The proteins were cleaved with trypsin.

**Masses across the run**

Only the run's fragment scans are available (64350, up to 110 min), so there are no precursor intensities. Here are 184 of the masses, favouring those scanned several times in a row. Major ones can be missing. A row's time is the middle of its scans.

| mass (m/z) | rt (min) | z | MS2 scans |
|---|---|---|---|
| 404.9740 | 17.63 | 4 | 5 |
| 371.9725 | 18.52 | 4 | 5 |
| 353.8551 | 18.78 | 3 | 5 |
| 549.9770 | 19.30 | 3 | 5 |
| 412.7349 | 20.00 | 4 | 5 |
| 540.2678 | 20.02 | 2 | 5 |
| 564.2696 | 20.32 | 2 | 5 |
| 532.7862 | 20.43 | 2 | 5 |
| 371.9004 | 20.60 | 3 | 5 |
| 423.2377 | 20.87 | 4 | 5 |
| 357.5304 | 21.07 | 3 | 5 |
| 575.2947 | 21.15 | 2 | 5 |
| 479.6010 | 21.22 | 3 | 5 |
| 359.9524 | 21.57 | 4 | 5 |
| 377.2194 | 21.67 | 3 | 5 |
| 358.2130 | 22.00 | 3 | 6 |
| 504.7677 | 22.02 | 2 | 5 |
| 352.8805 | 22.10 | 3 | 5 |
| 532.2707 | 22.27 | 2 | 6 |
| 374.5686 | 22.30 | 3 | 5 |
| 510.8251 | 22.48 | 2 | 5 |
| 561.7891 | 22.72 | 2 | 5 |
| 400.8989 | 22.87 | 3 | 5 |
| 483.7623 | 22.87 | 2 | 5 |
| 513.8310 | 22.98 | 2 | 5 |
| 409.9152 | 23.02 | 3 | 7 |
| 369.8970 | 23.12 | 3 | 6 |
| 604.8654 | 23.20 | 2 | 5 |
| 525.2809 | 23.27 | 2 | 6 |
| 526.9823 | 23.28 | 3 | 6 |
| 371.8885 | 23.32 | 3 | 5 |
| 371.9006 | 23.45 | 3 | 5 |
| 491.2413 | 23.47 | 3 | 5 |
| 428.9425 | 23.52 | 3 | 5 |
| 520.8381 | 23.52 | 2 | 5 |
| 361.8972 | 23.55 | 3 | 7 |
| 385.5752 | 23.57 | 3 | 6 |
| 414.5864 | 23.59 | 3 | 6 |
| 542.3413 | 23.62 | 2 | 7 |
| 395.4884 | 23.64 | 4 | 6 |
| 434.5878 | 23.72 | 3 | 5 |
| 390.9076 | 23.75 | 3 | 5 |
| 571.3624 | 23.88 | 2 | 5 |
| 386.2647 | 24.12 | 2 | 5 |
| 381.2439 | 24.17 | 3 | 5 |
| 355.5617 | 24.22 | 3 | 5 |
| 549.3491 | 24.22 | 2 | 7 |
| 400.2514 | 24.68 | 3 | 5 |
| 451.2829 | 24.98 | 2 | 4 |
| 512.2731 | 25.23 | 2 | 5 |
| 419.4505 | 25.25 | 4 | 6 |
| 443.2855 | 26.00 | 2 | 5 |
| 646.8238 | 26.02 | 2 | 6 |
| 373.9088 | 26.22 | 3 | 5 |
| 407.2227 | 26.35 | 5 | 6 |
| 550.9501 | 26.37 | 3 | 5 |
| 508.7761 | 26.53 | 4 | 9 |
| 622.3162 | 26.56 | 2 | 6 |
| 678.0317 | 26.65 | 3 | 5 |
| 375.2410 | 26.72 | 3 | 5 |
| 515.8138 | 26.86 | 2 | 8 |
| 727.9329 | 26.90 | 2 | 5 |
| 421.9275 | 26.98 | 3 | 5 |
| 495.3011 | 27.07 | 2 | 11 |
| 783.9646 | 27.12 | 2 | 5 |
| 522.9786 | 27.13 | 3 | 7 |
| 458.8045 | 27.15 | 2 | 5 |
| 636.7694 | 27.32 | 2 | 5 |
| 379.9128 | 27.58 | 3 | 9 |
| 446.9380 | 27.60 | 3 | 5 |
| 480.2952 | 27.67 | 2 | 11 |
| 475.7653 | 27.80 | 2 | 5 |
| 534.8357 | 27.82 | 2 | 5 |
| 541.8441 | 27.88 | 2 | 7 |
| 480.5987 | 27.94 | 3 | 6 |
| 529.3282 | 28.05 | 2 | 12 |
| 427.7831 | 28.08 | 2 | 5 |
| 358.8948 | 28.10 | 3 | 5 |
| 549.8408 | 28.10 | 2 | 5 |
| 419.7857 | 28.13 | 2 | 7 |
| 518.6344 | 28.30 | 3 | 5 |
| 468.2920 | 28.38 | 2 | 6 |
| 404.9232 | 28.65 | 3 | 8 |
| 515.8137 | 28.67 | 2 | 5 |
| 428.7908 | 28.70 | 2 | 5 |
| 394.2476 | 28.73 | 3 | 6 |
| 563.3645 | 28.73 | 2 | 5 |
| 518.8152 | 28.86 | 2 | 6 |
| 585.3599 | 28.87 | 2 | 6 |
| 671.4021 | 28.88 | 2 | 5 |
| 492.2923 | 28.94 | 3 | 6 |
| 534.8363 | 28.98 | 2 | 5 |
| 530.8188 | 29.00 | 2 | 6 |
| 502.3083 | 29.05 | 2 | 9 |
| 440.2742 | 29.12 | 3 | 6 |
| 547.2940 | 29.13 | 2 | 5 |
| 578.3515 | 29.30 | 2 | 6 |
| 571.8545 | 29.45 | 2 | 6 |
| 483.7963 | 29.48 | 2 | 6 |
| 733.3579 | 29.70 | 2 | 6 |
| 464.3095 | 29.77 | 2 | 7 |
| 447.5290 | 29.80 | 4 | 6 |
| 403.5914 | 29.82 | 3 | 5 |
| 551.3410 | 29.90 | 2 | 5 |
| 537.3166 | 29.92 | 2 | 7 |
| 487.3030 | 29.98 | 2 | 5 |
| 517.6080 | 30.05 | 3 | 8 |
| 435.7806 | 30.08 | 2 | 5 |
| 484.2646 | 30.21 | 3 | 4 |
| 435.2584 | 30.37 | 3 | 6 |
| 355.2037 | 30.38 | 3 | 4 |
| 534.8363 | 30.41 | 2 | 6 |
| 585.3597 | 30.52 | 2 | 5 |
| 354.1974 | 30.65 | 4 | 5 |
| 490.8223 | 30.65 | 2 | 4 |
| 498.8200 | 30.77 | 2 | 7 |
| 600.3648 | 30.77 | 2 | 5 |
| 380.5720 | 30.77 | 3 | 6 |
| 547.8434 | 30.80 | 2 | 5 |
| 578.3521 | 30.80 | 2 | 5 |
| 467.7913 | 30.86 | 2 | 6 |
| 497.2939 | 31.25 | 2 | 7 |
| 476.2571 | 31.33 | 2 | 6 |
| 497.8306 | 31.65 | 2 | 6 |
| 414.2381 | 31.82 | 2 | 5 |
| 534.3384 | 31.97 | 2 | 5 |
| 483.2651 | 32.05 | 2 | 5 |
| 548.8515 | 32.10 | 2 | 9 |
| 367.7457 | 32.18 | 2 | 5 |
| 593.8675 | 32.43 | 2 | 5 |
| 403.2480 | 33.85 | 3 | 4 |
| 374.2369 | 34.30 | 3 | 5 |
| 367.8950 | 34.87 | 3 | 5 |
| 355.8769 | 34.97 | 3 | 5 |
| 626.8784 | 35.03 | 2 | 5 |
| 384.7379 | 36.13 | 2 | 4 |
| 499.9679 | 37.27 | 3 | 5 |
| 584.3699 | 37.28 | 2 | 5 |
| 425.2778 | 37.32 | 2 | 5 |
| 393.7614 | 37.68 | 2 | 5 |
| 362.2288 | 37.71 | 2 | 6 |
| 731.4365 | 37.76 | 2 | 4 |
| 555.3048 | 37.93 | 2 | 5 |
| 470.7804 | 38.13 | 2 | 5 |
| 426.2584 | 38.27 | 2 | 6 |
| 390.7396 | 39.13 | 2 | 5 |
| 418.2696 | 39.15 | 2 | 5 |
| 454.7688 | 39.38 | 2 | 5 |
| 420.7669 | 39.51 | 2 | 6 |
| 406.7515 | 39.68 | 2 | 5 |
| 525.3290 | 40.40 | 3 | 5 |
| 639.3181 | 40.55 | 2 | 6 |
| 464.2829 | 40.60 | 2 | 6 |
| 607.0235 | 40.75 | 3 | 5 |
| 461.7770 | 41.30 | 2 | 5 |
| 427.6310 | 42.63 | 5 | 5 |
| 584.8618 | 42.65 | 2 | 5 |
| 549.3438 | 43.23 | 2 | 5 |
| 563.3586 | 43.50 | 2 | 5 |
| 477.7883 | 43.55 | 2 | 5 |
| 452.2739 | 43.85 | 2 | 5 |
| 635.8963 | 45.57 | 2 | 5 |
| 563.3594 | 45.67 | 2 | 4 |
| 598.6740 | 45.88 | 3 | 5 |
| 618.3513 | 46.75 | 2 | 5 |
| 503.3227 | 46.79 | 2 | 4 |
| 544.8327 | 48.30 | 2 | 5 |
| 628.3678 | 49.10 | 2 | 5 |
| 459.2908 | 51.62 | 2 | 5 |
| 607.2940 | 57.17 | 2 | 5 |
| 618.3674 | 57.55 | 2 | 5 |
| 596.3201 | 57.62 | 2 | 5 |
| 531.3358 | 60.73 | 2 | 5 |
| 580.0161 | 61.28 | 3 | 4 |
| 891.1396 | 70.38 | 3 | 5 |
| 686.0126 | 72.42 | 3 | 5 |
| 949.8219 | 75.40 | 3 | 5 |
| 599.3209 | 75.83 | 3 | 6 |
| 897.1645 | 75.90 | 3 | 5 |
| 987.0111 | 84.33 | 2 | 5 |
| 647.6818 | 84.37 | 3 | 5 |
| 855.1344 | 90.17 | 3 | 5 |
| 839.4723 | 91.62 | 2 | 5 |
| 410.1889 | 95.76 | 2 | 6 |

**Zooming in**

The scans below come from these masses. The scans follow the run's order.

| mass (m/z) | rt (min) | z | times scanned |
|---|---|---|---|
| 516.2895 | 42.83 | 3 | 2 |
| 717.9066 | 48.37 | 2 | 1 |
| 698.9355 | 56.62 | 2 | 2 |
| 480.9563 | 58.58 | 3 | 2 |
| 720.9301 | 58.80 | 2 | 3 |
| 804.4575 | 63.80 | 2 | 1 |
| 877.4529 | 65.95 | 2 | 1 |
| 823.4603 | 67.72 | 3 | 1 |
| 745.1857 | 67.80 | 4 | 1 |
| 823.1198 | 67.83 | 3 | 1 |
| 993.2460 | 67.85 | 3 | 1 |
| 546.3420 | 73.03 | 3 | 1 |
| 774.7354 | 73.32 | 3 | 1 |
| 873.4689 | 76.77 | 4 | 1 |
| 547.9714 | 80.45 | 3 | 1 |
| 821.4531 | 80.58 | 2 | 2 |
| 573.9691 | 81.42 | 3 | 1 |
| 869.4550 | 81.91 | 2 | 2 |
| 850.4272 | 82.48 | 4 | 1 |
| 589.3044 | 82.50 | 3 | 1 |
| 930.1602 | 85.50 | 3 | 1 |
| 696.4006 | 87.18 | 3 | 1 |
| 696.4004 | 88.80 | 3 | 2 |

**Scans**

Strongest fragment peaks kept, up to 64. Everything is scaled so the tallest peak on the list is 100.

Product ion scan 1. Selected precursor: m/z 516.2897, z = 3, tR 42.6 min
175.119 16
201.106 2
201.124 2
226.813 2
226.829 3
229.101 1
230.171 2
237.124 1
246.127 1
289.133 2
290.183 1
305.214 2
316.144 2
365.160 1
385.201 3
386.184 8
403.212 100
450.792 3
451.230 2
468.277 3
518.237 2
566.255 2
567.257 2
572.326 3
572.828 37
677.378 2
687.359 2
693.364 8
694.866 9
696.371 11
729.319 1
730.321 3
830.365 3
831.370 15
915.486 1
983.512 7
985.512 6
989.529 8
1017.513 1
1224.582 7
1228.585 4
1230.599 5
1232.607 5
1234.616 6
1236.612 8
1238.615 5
Match: (tmtpro)-YK(tmtpro)EDPMR
Confidence: 98%
Identified fragments:
175.119 → y1
403.212 → y3
518.237 → y4
468.277 → b1
450.792 → b2(2+)
572.828 → b4(2+)
289.133 → y2-NH3
385.201 → y3-H2O
386.184 → y3-NH3
201.106 → int PM-CO
229.101 → int PM
677.378 → int K(tmtpro)ED
305.214 → intact tag

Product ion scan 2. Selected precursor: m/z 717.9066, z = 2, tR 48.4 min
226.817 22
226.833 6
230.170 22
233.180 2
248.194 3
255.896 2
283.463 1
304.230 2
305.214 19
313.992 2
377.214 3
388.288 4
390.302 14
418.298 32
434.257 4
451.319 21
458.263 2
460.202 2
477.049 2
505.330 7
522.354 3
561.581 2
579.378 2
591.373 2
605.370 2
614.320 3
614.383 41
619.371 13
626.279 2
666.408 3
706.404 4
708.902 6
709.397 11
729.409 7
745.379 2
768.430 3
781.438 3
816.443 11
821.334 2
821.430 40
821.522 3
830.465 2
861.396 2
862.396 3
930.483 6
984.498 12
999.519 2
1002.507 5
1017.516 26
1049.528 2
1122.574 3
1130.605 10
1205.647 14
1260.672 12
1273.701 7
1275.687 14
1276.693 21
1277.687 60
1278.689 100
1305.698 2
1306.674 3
Match: (tmtpro)-LSNSDYK(tmtpro)
Confidence: 99%
Identified fragments:
451.319 → y1
614.383 → y2
729.409 → y3
816.443 → y4
930.483 → y5
1017.516 → y6
418.298 → b1
505.330 → b2
619.371 → b3
706.404 → b4
821.430 → b5
984.498 → b6
390.302 → a1
591.373 → a3
708.902 → precursor-H2O(2+)
709.397 → precursor-NH3(2+)
305.214 → intact tag

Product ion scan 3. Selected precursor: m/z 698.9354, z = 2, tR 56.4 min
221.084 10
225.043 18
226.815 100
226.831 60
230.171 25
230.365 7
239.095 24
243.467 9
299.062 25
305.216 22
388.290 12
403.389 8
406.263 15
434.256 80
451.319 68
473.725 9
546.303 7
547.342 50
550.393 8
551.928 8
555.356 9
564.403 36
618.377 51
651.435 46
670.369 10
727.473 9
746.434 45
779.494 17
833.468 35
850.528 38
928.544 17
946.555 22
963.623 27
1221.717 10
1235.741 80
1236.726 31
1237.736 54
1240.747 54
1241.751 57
Match: (tmtpro)-ELAQSIK(tmtpro)
Confidence: 80%
Competing matches: (tmtpro)-EIAQSLK(tmtpro) (confidence 15%)
Mass alone cannot separate the I and L versions.
Identified fragments, taking the likeliest candidate:
451.319 → y1
564.403 → y2
651.435 → y3
779.494 → y4
850.528 → y5
434.256 → b1
547.342 → b2
618.377 → b3
746.434 → b4
833.468 → b5
946.555 → b6
928.544 → b6-H2O
406.263 → a1
305.216 → intact tag

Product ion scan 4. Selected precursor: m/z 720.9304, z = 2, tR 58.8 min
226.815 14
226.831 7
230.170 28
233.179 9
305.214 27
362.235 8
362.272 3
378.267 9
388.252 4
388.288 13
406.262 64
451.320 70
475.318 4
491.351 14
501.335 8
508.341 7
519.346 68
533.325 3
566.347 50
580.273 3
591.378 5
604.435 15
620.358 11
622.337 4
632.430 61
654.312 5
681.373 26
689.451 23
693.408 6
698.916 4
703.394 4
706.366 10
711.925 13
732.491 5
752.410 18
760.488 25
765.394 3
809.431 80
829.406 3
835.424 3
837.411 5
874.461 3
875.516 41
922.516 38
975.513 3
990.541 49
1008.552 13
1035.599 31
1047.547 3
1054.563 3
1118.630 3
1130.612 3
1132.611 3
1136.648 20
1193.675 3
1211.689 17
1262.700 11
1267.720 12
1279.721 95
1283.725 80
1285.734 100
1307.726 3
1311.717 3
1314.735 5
Match: (tmtpro)-TLLGADDK(tmtpro)
Confidence: 99%
Identified fragments:
451.320 → y1
566.347 → y2
681.373 → y3
752.410 → y4
809.431 → y5
922.516 → y6
1035.599 → y7
406.262 → b1
519.346 → b2
632.430 → b3
689.451 → b4
760.488 → b5
875.516 → b6
990.541 → b7
501.335 → b2-H2O
378.267 → a1
491.351 → a2
604.435 → a3
732.491 → a5
711.925 → precursor-H2O(2+)
305.214 → intact tag

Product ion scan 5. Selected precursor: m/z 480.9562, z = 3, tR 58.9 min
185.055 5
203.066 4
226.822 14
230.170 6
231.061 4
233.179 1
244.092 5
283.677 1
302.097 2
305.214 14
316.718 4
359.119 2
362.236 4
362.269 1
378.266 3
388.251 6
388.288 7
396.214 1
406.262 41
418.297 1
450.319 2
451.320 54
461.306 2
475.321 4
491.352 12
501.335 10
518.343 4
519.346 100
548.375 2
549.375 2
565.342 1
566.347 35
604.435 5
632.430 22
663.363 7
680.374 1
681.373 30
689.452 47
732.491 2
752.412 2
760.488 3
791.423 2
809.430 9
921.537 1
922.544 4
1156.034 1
The same neutral mass as scan 4, at another charge and at about the same time. Shared peaks include scan 4's b3, b4, b5, y1, y2, y3, y4 and y5.
Match: (tmtpro)-TLLGADDK(tmtpro)
Confidence: 99%
Identified fragments:
451.320 → y1
566.347 → y2
283.677 → y2(2+)
681.373 → y3
752.412 → y4
809.430 → y5
406.262 → b1
519.346 → b2
632.430 → b3
689.452 → b4
760.488 → b5
663.363 → y3-H2O
791.423 → y5-H2O
396.214 → y5-H2O(2+)
501.335 → b2-H2O
378.266 → a1
491.352 → a2
604.435 → a3
732.491 → a5
203.066 → int DD-CO
231.061 → int DD
244.092 → int GAD
302.097 → int ADD
359.119 → int GADD
305.214 → intact tag

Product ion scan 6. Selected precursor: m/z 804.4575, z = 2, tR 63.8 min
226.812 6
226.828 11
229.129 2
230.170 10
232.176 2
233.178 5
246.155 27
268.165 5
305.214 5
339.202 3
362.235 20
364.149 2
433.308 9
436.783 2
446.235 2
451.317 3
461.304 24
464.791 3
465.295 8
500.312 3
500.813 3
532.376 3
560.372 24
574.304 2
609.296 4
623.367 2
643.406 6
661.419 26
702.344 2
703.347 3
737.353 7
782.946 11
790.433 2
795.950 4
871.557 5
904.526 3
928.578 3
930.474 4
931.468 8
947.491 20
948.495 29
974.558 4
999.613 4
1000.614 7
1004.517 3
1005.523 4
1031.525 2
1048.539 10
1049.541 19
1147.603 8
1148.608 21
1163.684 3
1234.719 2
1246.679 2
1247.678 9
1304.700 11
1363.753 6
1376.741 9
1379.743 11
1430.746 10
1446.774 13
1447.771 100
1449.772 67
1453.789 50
Match: (tmtpro)-GVVTPIGAYAEAR
Confidence: 99%
Identified fragments:
246.155 → y2
446.235 → y4
609.296 → y5
737.353 → y7
947.491 → y9
1048.539 → y10
1147.603 → y11
574.304 → y11(2+)
1246.679 → y12
362.235 → b1
461.304 → b2
560.372 → b3
661.419 → b4
871.557 → b6
928.578 → b7
999.613 → b8
229.129 → y2-NH3
930.474 → y9-NH3
643.406 → b4-H2O
433.308 → a2
532.376 → a3
795.950 → precursor-NH3(2+)
268.165 → int PIG
339.202 → int PIGA
364.149 → int YAE
305.214 → intact tag

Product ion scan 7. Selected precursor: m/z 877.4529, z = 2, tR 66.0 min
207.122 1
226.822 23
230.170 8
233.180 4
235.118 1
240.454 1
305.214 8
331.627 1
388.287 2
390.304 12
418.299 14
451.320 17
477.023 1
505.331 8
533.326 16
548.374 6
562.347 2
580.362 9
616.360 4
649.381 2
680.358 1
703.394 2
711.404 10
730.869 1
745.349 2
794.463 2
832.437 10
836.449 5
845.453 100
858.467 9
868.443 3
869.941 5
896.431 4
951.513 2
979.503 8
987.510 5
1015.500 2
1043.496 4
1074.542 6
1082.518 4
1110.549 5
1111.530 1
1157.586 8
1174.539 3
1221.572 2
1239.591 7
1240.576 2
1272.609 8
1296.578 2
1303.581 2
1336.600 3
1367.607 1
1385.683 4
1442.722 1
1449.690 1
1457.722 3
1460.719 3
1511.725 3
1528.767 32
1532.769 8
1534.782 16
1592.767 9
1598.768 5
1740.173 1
Match: (tmtpro)-IDM(ox)SEFMEK(tmtpro)
Confidence: 99%
Identified fragments:
451.320 → y1
580.362 → y2
711.404 → y3
858.467 → y4
987.510 → y5
1074.542 → y6
1221.572 → y7
1336.600 → y8
418.299 → b1
533.326 → b2
680.358 → b3
896.431 → b5
1043.496 → b6
1174.539 → b7
1303.581 → b8
562.347 → y2-H2O
1272.609 → y8-CH4SO
616.360 → b3-CH4SO
703.394 → b4-CH4SO
832.437 → b5-CH4SO
979.503 → b6-CH4SO
1239.591 → b8-CH4SO
390.304 → a1
505.331 → a2
1015.500 → a6
845.453 → precursor-CH4SO(2+)
868.443 → precursor-H2O(2+)
305.214 → intact tag

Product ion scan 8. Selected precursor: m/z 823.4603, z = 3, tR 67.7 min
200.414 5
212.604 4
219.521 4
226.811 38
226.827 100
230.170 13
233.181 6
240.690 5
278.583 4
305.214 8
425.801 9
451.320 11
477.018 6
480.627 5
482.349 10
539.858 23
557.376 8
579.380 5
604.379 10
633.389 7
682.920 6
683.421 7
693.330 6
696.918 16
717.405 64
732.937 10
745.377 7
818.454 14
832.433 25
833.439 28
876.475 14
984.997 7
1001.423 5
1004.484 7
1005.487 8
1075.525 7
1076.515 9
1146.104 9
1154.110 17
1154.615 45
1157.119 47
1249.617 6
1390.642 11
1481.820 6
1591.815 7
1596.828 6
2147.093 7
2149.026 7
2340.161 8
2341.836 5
Match: (tmtpro)-K(tmtpro)LLDEGQAGDN(deam)C(cam)GVLLR selected as M+1
Confidence: 90%
Identified fragments:
557.376 → y5
717.405 → y6
832.433 → y7
1004.484 → y9
1075.525 → y10
425.801 → b2(2+)
482.349 → b3(2+)
539.858 → b4(2+)
604.379 → b5(2+)
696.918 → b7(2+)
818.454 → b10(2+)
305.214 → intact tag
833.439 → y7 13C
1005.487 → y9 13C

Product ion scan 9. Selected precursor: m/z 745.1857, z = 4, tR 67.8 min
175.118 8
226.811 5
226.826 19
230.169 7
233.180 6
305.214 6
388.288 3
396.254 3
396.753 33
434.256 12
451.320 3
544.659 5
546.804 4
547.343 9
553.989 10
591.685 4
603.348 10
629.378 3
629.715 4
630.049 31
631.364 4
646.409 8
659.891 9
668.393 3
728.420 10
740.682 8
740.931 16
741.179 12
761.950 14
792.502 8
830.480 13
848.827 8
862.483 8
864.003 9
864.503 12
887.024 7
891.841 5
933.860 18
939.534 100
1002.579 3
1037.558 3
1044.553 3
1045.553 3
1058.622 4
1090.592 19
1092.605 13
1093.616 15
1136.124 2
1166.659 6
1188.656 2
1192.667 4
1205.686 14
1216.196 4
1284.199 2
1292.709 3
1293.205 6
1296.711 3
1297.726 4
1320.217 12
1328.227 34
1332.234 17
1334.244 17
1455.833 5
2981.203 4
Match: (tmtpro)-EIVSELDK(tmtpro)HIIGQDNAK(tmtpro)R
Confidence: 99%
Identified fragments:
175.118 → y1
226.826 → y3(3+)
792.502 → y4
396.753 → y4(2+)
1092.605 → y7
546.804 → y7(2+)
1205.686 → y8
603.348 → y8(2+)
659.891 → y9(2+)
1455.833 → y10
728.420 → y10(2+)
630.049 → y11(3+)
668.393 → y12(3+)
1058.622 → y13(2+)
1166.659 → y15(2+)
1216.196 → y16(2+)
848.827 → y17(3+)
434.256 → b1
547.343 → b2
646.409 → b3
862.483 → b5
1090.592 → b7
761.950 → b8(2+)
830.480 → b9(2+)
553.989 → b9(3+)
887.024 → b10(2+)
591.685 → b10(3+)
629.378 → b11(3+)
1093.616 → b14(2+)
1188.656 → y8-NH3
740.682 → precursor-H2O(4+)
740.931 → precursor-NH3(4+)
305.214 → intact tag
629.715 → b11(3+) 13C
741.179 → precursor-NH3(4+) 13C

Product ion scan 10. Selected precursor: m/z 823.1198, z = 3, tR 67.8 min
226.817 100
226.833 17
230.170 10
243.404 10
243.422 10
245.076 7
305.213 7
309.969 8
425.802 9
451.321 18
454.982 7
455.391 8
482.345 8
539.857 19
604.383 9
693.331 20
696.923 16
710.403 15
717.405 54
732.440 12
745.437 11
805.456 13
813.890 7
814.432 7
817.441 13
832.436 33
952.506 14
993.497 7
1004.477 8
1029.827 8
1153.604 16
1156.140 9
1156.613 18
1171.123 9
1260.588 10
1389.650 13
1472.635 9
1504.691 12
Match: (tmtpro)-K(tmtpro)LLDEGQAGDN(deam)C(cam)GVLLR
Confidence: 99%
Identified fragments:
717.405 → y6
832.436 → y7
1004.477 → y9
1260.588 → y12
1389.650 → y13
1504.691 → y14
425.802 → b2(2+)
482.345 → b3(2+)
539.857 → b4(2+)
604.383 → b5(2+)
696.923 → b7(2+)
732.440 → b8(2+)
817.441 → precursor-NH3(3+)
305.213 → intact tag

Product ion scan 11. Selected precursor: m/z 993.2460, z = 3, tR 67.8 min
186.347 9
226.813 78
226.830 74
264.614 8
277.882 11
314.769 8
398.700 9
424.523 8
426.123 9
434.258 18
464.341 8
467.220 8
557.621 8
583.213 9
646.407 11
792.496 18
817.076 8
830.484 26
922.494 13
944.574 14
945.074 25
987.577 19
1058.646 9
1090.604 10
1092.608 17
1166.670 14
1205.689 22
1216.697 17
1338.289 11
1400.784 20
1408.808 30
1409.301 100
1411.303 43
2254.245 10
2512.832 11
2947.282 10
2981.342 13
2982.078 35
Same neutral mass as scan 9, at another charge and at about the same time. Shared peaks include that scan's b3, b7, b9(2+), y4, y7, y8, y13(2+) and y15(2+).
Match: (tmtpro)-EIVSELDK(tmtpro)HIIGQDNAK(tmtpro)R
Confidence: 90%
Identified fragments:
792.496 → y4
1092.608 → y7
1205.689 → y8
944.574 → y11(2+)
1058.646 → y13(2+)
1166.670 → y15(2+)
434.258 → b1
646.407 → b3
1090.604 → b7
830.484 → b9(2+)
987.577 → precursor-NH3(3+)
945.074 → y11(2+) 13C

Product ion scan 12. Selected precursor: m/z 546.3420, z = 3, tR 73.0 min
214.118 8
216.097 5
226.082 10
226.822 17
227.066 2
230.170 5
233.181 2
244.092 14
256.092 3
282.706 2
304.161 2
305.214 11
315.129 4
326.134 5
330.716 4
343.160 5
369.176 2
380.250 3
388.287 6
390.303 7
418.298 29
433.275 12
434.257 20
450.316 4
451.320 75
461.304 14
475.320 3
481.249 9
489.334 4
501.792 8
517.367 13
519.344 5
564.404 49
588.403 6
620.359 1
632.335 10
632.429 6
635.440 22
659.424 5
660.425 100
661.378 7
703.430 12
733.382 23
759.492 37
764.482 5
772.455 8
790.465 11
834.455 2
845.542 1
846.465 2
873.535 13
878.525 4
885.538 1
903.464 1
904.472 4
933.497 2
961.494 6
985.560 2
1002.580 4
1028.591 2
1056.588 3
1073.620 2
Match: (tmtpro)-ELIVNEALK(tmtpro)
Confidence: 99%
Identified fragments:
451.320 → y1
564.404 → y2
282.706 → y2(2+)
635.440 → y3
764.482 → y4
878.525 → y5
434.257 → b1
660.425 → b3
759.492 → b4
873.535 → b5
1002.580 → b6
1073.620 → b7
985.560 → b6-NH3
1056.588 → b7-NH3
519.344 → a2
632.429 → a3
845.542 → a5
214.118 → int VN
216.097 → int NE-CO
226.082 → int NE-H2O
244.092 → int NE
315.129 → int NEA
343.160 → int VNE
305.214 → intact tag
Further peaks fit a co-eluting peptide: (tmtpro)-LVADSITSQLER (3+), giving y2 304.161, b2 517.367, b3 588.403, y5 632.335, b4 703.430, y6 733.382, b5 790.465, y7 846.465, y8 933.497

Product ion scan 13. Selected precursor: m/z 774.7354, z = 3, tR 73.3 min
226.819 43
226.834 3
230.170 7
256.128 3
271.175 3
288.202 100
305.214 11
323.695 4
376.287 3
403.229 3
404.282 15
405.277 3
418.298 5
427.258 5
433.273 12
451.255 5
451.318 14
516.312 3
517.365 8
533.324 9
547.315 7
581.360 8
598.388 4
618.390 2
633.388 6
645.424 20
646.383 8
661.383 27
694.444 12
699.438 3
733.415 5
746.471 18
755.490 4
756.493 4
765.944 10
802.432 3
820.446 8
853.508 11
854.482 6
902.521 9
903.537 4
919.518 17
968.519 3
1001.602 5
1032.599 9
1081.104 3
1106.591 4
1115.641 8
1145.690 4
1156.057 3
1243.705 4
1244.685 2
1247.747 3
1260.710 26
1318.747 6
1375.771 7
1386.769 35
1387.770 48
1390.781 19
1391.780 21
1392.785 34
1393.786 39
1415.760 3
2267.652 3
Match: (tmtpro)-YLLC(cam)NADEGEPGTFK(tmtpro)
Confidence: 90%
Identified fragments:
451.318 → y1
598.388 → y2
699.438 → y3
853.508 → y5
427.258 → y5(2+)
581.360 → b2
694.444 → b3
854.482 → b4
968.519 → b5
305.214 → intact tag

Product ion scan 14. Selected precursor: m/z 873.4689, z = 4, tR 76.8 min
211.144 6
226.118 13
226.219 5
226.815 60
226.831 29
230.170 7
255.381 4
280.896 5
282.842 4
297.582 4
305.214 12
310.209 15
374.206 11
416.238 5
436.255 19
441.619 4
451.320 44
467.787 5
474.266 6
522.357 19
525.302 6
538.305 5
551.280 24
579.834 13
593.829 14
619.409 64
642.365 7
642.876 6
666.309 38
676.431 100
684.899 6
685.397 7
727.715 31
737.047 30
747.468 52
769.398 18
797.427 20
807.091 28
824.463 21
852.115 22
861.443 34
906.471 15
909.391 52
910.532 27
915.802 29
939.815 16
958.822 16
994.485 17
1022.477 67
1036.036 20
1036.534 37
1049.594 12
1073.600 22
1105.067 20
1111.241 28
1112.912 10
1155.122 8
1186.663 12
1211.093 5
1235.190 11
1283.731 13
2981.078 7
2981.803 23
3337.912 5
Match: (tmtpro)-MDN(deam)GEGLPQYIK(tmtpro)DHPIYYAGPAK(tmtpro)
Confidence: 99%
Identified fragments:
451.320 → y1
522.357 → y2
619.409 → y3
310.209 → y3(2+)
676.431 → y4
747.468 → y5
910.532 → y6
1073.600 → y7
1283.731 → y9
642.365 → y9(2+)
474.266 → y10(3+)
1235.190 → y16(2+)
436.255 → b1
551.280 → b2
666.309 → b3
909.391 → b6
1022.477 → b7
1036.036 → b13(2+)
994.485 → a7
211.144 → int LP
226.118 → int PQ
374.206 → int PIY
685.397 → int K(tmtpro)DH
1049.594 → int PQYIK(tmtpro)D
305.214 → intact tag
1036.534 → b13(2+) 13C

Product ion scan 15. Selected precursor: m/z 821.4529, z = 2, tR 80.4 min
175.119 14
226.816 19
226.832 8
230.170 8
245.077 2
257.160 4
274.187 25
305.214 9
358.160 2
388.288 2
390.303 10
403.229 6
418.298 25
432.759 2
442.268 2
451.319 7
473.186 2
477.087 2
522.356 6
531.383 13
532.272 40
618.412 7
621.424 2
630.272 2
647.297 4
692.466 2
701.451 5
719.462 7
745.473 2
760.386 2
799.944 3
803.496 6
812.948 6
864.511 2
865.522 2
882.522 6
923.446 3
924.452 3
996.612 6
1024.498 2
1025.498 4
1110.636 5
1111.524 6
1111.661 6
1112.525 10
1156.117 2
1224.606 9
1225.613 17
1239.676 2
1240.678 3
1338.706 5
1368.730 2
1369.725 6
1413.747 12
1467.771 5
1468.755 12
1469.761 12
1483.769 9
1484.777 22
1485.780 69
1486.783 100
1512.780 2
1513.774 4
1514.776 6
Match: (tmtpro)-LLSTYIDEEVR
Confidence: 99%
Identified fragments:
175.119 → y1
274.187 → y2
403.229 → y3
532.272 → y4
647.297 → y5
760.386 → y6
923.446 → y7
1024.498 → y8
1111.524 → y9
1224.606 → y10
418.298 → b1
531.383 → b2
618.412 → b3
719.462 → b4
882.522 → b5
1110.636 → b7
1239.676 → b8
1368.730 → b9
257.160 → y2-NH3
630.272 → y5-NH3
701.451 → b4-H2O
864.511 → b5-H2O
390.303 → a1
812.948 → precursor-NH3(2+)
358.160 → int IDE
473.186 → int DEEV
305.214 → intact tag
924.452 → y7 13C

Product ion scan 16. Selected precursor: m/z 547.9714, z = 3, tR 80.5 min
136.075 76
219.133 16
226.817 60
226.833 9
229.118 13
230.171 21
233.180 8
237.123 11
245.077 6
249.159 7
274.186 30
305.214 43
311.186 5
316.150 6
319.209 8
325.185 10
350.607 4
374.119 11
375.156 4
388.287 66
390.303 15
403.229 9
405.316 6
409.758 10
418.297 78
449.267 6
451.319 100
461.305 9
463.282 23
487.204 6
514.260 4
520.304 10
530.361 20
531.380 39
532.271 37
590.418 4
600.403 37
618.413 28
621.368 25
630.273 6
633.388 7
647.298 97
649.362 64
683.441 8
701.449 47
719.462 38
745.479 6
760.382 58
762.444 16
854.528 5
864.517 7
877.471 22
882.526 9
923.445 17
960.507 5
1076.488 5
The same neutral mass as scan 15, in a different charge state and at about the same time. Shared peaks include scan 15's b4, b5, y2, y3, y4, y5, y6 and y7.
Match: (tmtpro)-LLSTYIDEEVR
Confidence: 99%
Identified fragments:
274.186 → y2
403.229 → y3
532.271 → y4
647.298 → y5
760.382 → y6
923.445 → y7
418.297 → b1
531.380 → b2
618.413 → b3
719.462 → b4
882.526 → b5
514.260 → y4-H2O
630.273 → y5-NH3
600.403 → b3-H2O
701.449 → b4-H2O
864.517 → b5-H2O
390.303 → a1
590.418 → a3
854.528 → a5
229.118 → int ID
245.077 → int DE
374.119 → int DEE
487.204 → int IDEE
136.075 → imm. Y
305.214 → intact tag

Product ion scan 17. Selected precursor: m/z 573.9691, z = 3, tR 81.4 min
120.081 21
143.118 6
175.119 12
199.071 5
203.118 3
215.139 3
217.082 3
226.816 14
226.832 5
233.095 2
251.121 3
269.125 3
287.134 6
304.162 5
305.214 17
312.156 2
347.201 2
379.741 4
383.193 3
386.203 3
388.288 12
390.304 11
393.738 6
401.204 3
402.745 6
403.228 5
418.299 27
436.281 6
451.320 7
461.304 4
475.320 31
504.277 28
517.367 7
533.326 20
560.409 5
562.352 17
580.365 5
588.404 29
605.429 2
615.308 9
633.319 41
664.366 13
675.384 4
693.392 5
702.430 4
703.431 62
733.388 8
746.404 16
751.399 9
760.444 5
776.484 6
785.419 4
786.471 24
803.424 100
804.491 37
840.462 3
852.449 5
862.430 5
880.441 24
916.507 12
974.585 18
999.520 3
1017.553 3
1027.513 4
Relative to scan 7, this peptide measures about 34.01 Da lighter. Shared peaks include that scan's b1, b2 and y1.
Match: (tmtpro)-IDMSEFME(-h2o)K(tmtpro)
Confidence: 70%
Competing matches: none of these (confidence 30%)
Identified fragments:
451.320 → y1
562.352 → y2
693.392 → y3
347.201 → y3(2+)
840.462 → y4
418.299 → b1
533.326 → b2
664.366 → b3
751.399 → b4
880.441 → b5
1027.513 → b6
675.384 → y3-H2O
733.388 → b4-H2O
862.430 → b5-H2O
390.304 → a1
852.449 → a5
999.520 → a6
120.081 → imm. F
305.214 → intact tag

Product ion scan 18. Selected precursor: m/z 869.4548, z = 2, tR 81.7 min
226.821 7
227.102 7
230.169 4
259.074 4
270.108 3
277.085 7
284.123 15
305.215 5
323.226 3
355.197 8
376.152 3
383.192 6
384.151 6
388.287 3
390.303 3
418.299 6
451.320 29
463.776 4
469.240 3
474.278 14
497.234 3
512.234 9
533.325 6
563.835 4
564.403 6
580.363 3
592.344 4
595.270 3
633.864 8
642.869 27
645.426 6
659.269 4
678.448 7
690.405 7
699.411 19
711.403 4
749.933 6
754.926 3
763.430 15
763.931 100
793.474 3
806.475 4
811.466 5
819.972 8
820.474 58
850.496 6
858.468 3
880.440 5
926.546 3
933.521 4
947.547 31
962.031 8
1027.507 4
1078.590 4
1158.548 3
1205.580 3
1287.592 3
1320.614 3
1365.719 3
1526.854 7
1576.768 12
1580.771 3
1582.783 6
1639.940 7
Against scan 7, this peptide measures about 16.00 Da lighter. The peaks in common include scan 7's b1, b2, y1, y2, y3 and y4. Shifted by that mass: that scan's b5 to 880.440, b6 to 1027.507, b7 to 1158.548, b8 to 1287.592, y7 to 1205.580.
Match: (tmtpro)-IDMSEFMEK(tmtpro)
Confidence: 90%
Identified fragments:
451.320 → y1
580.363 → y2
711.403 → y3
858.468 → y4
1205.580 → y7
1320.614 → y8
418.299 → b1
533.325 → b2
880.440 → b5
1027.507 → b6
1158.548 → b7
1287.592 → b8
390.303 → a1
305.215 → intact tag

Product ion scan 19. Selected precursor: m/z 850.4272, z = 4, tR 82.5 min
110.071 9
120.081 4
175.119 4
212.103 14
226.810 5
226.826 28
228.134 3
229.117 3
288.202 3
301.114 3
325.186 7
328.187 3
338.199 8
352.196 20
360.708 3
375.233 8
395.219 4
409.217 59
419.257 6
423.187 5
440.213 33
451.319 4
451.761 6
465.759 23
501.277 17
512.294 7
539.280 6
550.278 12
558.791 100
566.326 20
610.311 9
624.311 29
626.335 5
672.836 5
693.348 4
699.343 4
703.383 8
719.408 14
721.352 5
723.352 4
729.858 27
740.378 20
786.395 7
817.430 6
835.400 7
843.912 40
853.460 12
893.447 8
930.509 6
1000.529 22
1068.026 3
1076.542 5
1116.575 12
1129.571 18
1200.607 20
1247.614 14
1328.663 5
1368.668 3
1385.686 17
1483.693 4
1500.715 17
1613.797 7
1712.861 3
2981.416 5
Match: (tmtpro)-NFHNLADMPNIDVIDGQAEFINNHSLR
Confidence: 99%
Identified fragments:
175.119 → y1
288.202 → y2
375.233 → y3
512.294 → y4
626.335 → y5
740.378 → y6
853.460 → y7
1000.529 → y8
1129.571 → y9
1200.607 → y10
1328.663 → y11
1385.686 → y12
693.348 → y12(2+)
1500.715 → y13
1613.797 → y14
1712.861 → y15
1076.542 → y19(2+)
419.257 → b1
566.326 → b2
703.383 → b3
352.196 → b3(2+)
817.430 → b4
409.217 → b4(2+)
930.509 → b5
465.759 → b5(2+)
501.277 → b6(2+)
1116.575 → b7
558.791 → b7(2+)
1247.614 → b8
624.311 → b8(2+)
672.836 → b9(2+)
729.858 → b10(2+)
786.395 → b11(2+)
843.912 → b12(2+)
893.447 → b13(2+)
723.352 → y6-NH3
1368.668 → y12-NH3
1483.693 → y13-NH3
1068.026 → y19-NH3(2+)
550.278 → b7-NH3(2+)
721.352 → b10-NH3(2+)
835.400 → b12-NH3(2+)
212.103 → int PN
228.134 → int NL
229.117 → int ID
301.114 → int DGQ
325.186 → int PNI
328.187 → int IDV
440.213 → int PNID
539.280 → int PNIDV
110.071 → imm. H
120.081 → imm. F

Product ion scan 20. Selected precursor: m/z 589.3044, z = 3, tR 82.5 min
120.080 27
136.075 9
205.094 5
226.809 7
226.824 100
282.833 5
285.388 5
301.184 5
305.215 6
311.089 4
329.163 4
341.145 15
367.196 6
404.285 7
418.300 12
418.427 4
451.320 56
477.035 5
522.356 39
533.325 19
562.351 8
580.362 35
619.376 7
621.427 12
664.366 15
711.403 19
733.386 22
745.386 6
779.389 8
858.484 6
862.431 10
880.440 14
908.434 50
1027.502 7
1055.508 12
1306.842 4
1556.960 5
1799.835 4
Against scan 18, this peptide measures about 28.00 Da heavier. The peaks in common include scan 18's b1, b2, y1, y2 and y3. Moved by the same mass: that scan's b5 to 908.434, b6 to 1055.508.
Match: (tmtpro)-IDMS(fo)EFMEK(tmtpro)
Confidence: 75%
Competing matches: none of these (confidence 25%)
Identified fragments:
451.320 → y1
580.362 → y2
711.403 → y3
418.300 → b1
533.325 → b2
664.366 → b3
779.389 → b4
908.434 → b5
1055.508 → b6
562.351 → y2-H2O
880.440 → a5
1027.502 → a6
120.080 → imm. F
305.215 → intact tag

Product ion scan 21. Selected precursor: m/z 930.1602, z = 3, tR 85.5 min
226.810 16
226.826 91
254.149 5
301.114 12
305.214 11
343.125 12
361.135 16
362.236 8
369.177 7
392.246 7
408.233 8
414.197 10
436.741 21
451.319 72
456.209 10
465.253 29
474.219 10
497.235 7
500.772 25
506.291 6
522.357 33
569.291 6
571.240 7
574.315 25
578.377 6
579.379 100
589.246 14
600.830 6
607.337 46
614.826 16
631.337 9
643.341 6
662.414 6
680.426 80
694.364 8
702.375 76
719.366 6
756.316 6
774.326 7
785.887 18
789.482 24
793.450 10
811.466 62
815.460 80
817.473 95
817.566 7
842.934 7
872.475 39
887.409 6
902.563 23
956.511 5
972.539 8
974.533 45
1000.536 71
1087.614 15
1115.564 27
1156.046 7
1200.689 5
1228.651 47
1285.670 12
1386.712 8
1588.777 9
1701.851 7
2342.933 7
Match: (tmtpro)-GPDGALGGAN(deam)LGTSDLLYMTGAK(tmtpro)
Confidence: 99%
Identified fragments:
451.319 → y1
522.357 → y2
579.379 → y3
680.426 → y4
811.466 → y5
974.533 → y6
1087.614 → y7
1200.689 → y8
362.236 → b1
574.315 → b3
631.337 → b4
702.375 → b5
815.460 → b6
872.475 → b7
1000.536 → b9
1115.564 → b10
1228.651 → b11
1285.670 → b12
1386.712 → b13
1588.777 → b15
1701.851 → b16
662.414 → y4-H2O
793.450 → y5-H2O
956.511 → y6-H2O
972.539 → a9
301.114 → int GGAN(deam)
361.135 → int GTSD
305.214 → intact tag

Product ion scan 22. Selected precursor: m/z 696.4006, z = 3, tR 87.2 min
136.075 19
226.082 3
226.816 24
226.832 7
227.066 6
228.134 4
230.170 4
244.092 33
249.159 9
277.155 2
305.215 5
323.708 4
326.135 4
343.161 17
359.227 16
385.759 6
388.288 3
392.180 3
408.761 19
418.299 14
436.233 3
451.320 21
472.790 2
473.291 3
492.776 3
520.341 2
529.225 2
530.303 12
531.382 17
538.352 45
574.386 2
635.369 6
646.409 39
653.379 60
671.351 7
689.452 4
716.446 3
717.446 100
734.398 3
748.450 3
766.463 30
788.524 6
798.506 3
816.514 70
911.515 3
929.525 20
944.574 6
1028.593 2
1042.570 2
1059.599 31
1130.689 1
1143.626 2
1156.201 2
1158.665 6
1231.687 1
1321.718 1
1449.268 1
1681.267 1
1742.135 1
Match: (tmtpro)-LIN(deam)AVQDVYLDSK(tmtpro)
Confidence: 99%
Identified fragments:
451.320 → y1
538.352 → y2
653.379 → y3
766.463 → y4
929.525 → y5
1028.593 → y6
1143.626 → y7
418.299 → b1
531.382 → b2
646.409 → b3
717.446 → b4
816.514 → b5
944.574 → b6
1059.599 → b7
1158.665 → b8
520.341 → y2-H2O
635.369 → y3-H2O
748.450 → y4-H2O
911.515 → y5-H2O
798.506 → b5-H2O
1042.570 → b7-NH3
689.452 → a4
788.524 → a5
228.134 → int VQ
244.092 → int QD
249.159 → int YL-CO
277.155 → int YL
343.161 → int VQD
392.180 → int YLD
136.075 → imm. Y
305.215 → intact tag

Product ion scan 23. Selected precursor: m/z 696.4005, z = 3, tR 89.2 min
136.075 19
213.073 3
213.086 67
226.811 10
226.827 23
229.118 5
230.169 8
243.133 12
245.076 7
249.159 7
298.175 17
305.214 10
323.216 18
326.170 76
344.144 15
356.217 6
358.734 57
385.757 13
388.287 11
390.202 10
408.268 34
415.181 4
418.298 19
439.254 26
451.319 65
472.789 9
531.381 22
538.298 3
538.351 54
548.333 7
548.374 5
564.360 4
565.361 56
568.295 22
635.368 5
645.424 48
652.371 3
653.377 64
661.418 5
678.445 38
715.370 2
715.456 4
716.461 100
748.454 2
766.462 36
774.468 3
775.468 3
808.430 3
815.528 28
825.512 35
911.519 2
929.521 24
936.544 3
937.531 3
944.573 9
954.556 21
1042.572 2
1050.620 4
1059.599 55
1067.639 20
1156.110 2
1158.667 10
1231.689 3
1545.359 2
The same precursor as scan 22, but 2 min later. A modification may sit on another residue here, which would move the fragments between the two sites. The peaks in common include that scan's b6, b7, b8, y1, y2, y3, y4 and y5.
Match: (tmtpro)-LINAVQ(deam)DVYLDSK(tmtpro)
Confidence: 99%
Identified fragments:
451.319 → y1
538.351 → y2
653.377 → y3
766.462 → y4
929.521 → y5
418.298 → b1
531.381 → b2
645.424 → b3
716.461 → b4
815.528 → b5
944.573 → b6
1059.599 → b7
1158.667 → b8
635.368 → y3-H2O
748.454 → y4-H2O
911.519 → y5-H2O
1042.572 → b7-NH3
229.118 → int VQ(deam)
245.076 → int Q(deam)D
344.144 → int VQ(deam)D
415.181 → int AVQ(deam)D
136.075 → imm. Y
305.214 → intact tag

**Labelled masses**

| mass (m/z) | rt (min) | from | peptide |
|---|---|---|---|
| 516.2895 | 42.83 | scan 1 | (tmtpro)-YK(tmtpro)EDPMR |
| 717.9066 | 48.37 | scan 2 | (tmtpro)-LSNSDYK(tmtpro) |
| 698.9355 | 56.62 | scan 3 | (tmtpro)-ELAQSIK(tmtpro) (I or L uncertain) |
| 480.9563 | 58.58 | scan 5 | (tmtpro)-TLLGADDK(tmtpro) |
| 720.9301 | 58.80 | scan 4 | (tmtpro)-TLLGADDK(tmtpro) |
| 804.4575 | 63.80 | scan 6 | (tmtpro)-GVVTPIGAYAEAR |
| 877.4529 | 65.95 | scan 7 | (tmtpro)-IDM(ox)SEFMEK(tmtpro) |
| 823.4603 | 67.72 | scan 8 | (tmtpro)-K(tmtpro)LLDEGQAGDN(deam)C(cam)GVLLR selected as M+1 |
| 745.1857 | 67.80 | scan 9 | (tmtpro)-EIVSELDK(tmtpro)HIIGQDNAK(tmtpro)R |
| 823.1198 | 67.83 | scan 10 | (tmtpro)-K(tmtpro)LLDEGQAGDN(deam)C(cam)GVLLR |
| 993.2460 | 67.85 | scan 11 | (tmtpro)-EIVSELDK(tmtpro)HIIGQDNAK(tmtpro)R |
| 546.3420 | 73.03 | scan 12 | (tmtpro)-ELIVNEALK(tmtpro) |
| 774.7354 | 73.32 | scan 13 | (tmtpro)-YLLC(cam)NADEGEPGTFK(tmtpro) |
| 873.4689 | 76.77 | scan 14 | (tmtpro)-MDN(deam)GEGLPQYIK(tmtpro)DHPIYYAGPAK(tmtpro) |
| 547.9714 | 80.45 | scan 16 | (tmtpro)-LLSTYIDEEVR |
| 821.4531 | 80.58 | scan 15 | (tmtpro)-LLSTYIDEEVR |
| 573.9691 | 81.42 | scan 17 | (tmtpro)-IDMSEFME(-h2o)K(tmtpro) (uncertain) |
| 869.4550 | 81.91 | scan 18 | (tmtpro)-IDMSEFMEK(tmtpro) |
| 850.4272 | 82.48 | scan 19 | (tmtpro)-NFHNLADMPNIDVIDGQAEFINNHSLR |
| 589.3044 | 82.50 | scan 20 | (tmtpro)-IDMS(fo)EFMEK(tmtpro) (uncertain) |
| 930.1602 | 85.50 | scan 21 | (tmtpro)-GPDGALGGAN(deam)LGTSDLLYMTGAK(tmtpro) |
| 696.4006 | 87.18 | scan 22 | (tmtpro)-LIN(deam)AVQDVYLDSK(tmtpro) |
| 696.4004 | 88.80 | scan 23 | (tmtpro)-LINAVQ(deam)DVYLDSK(tmtpro) |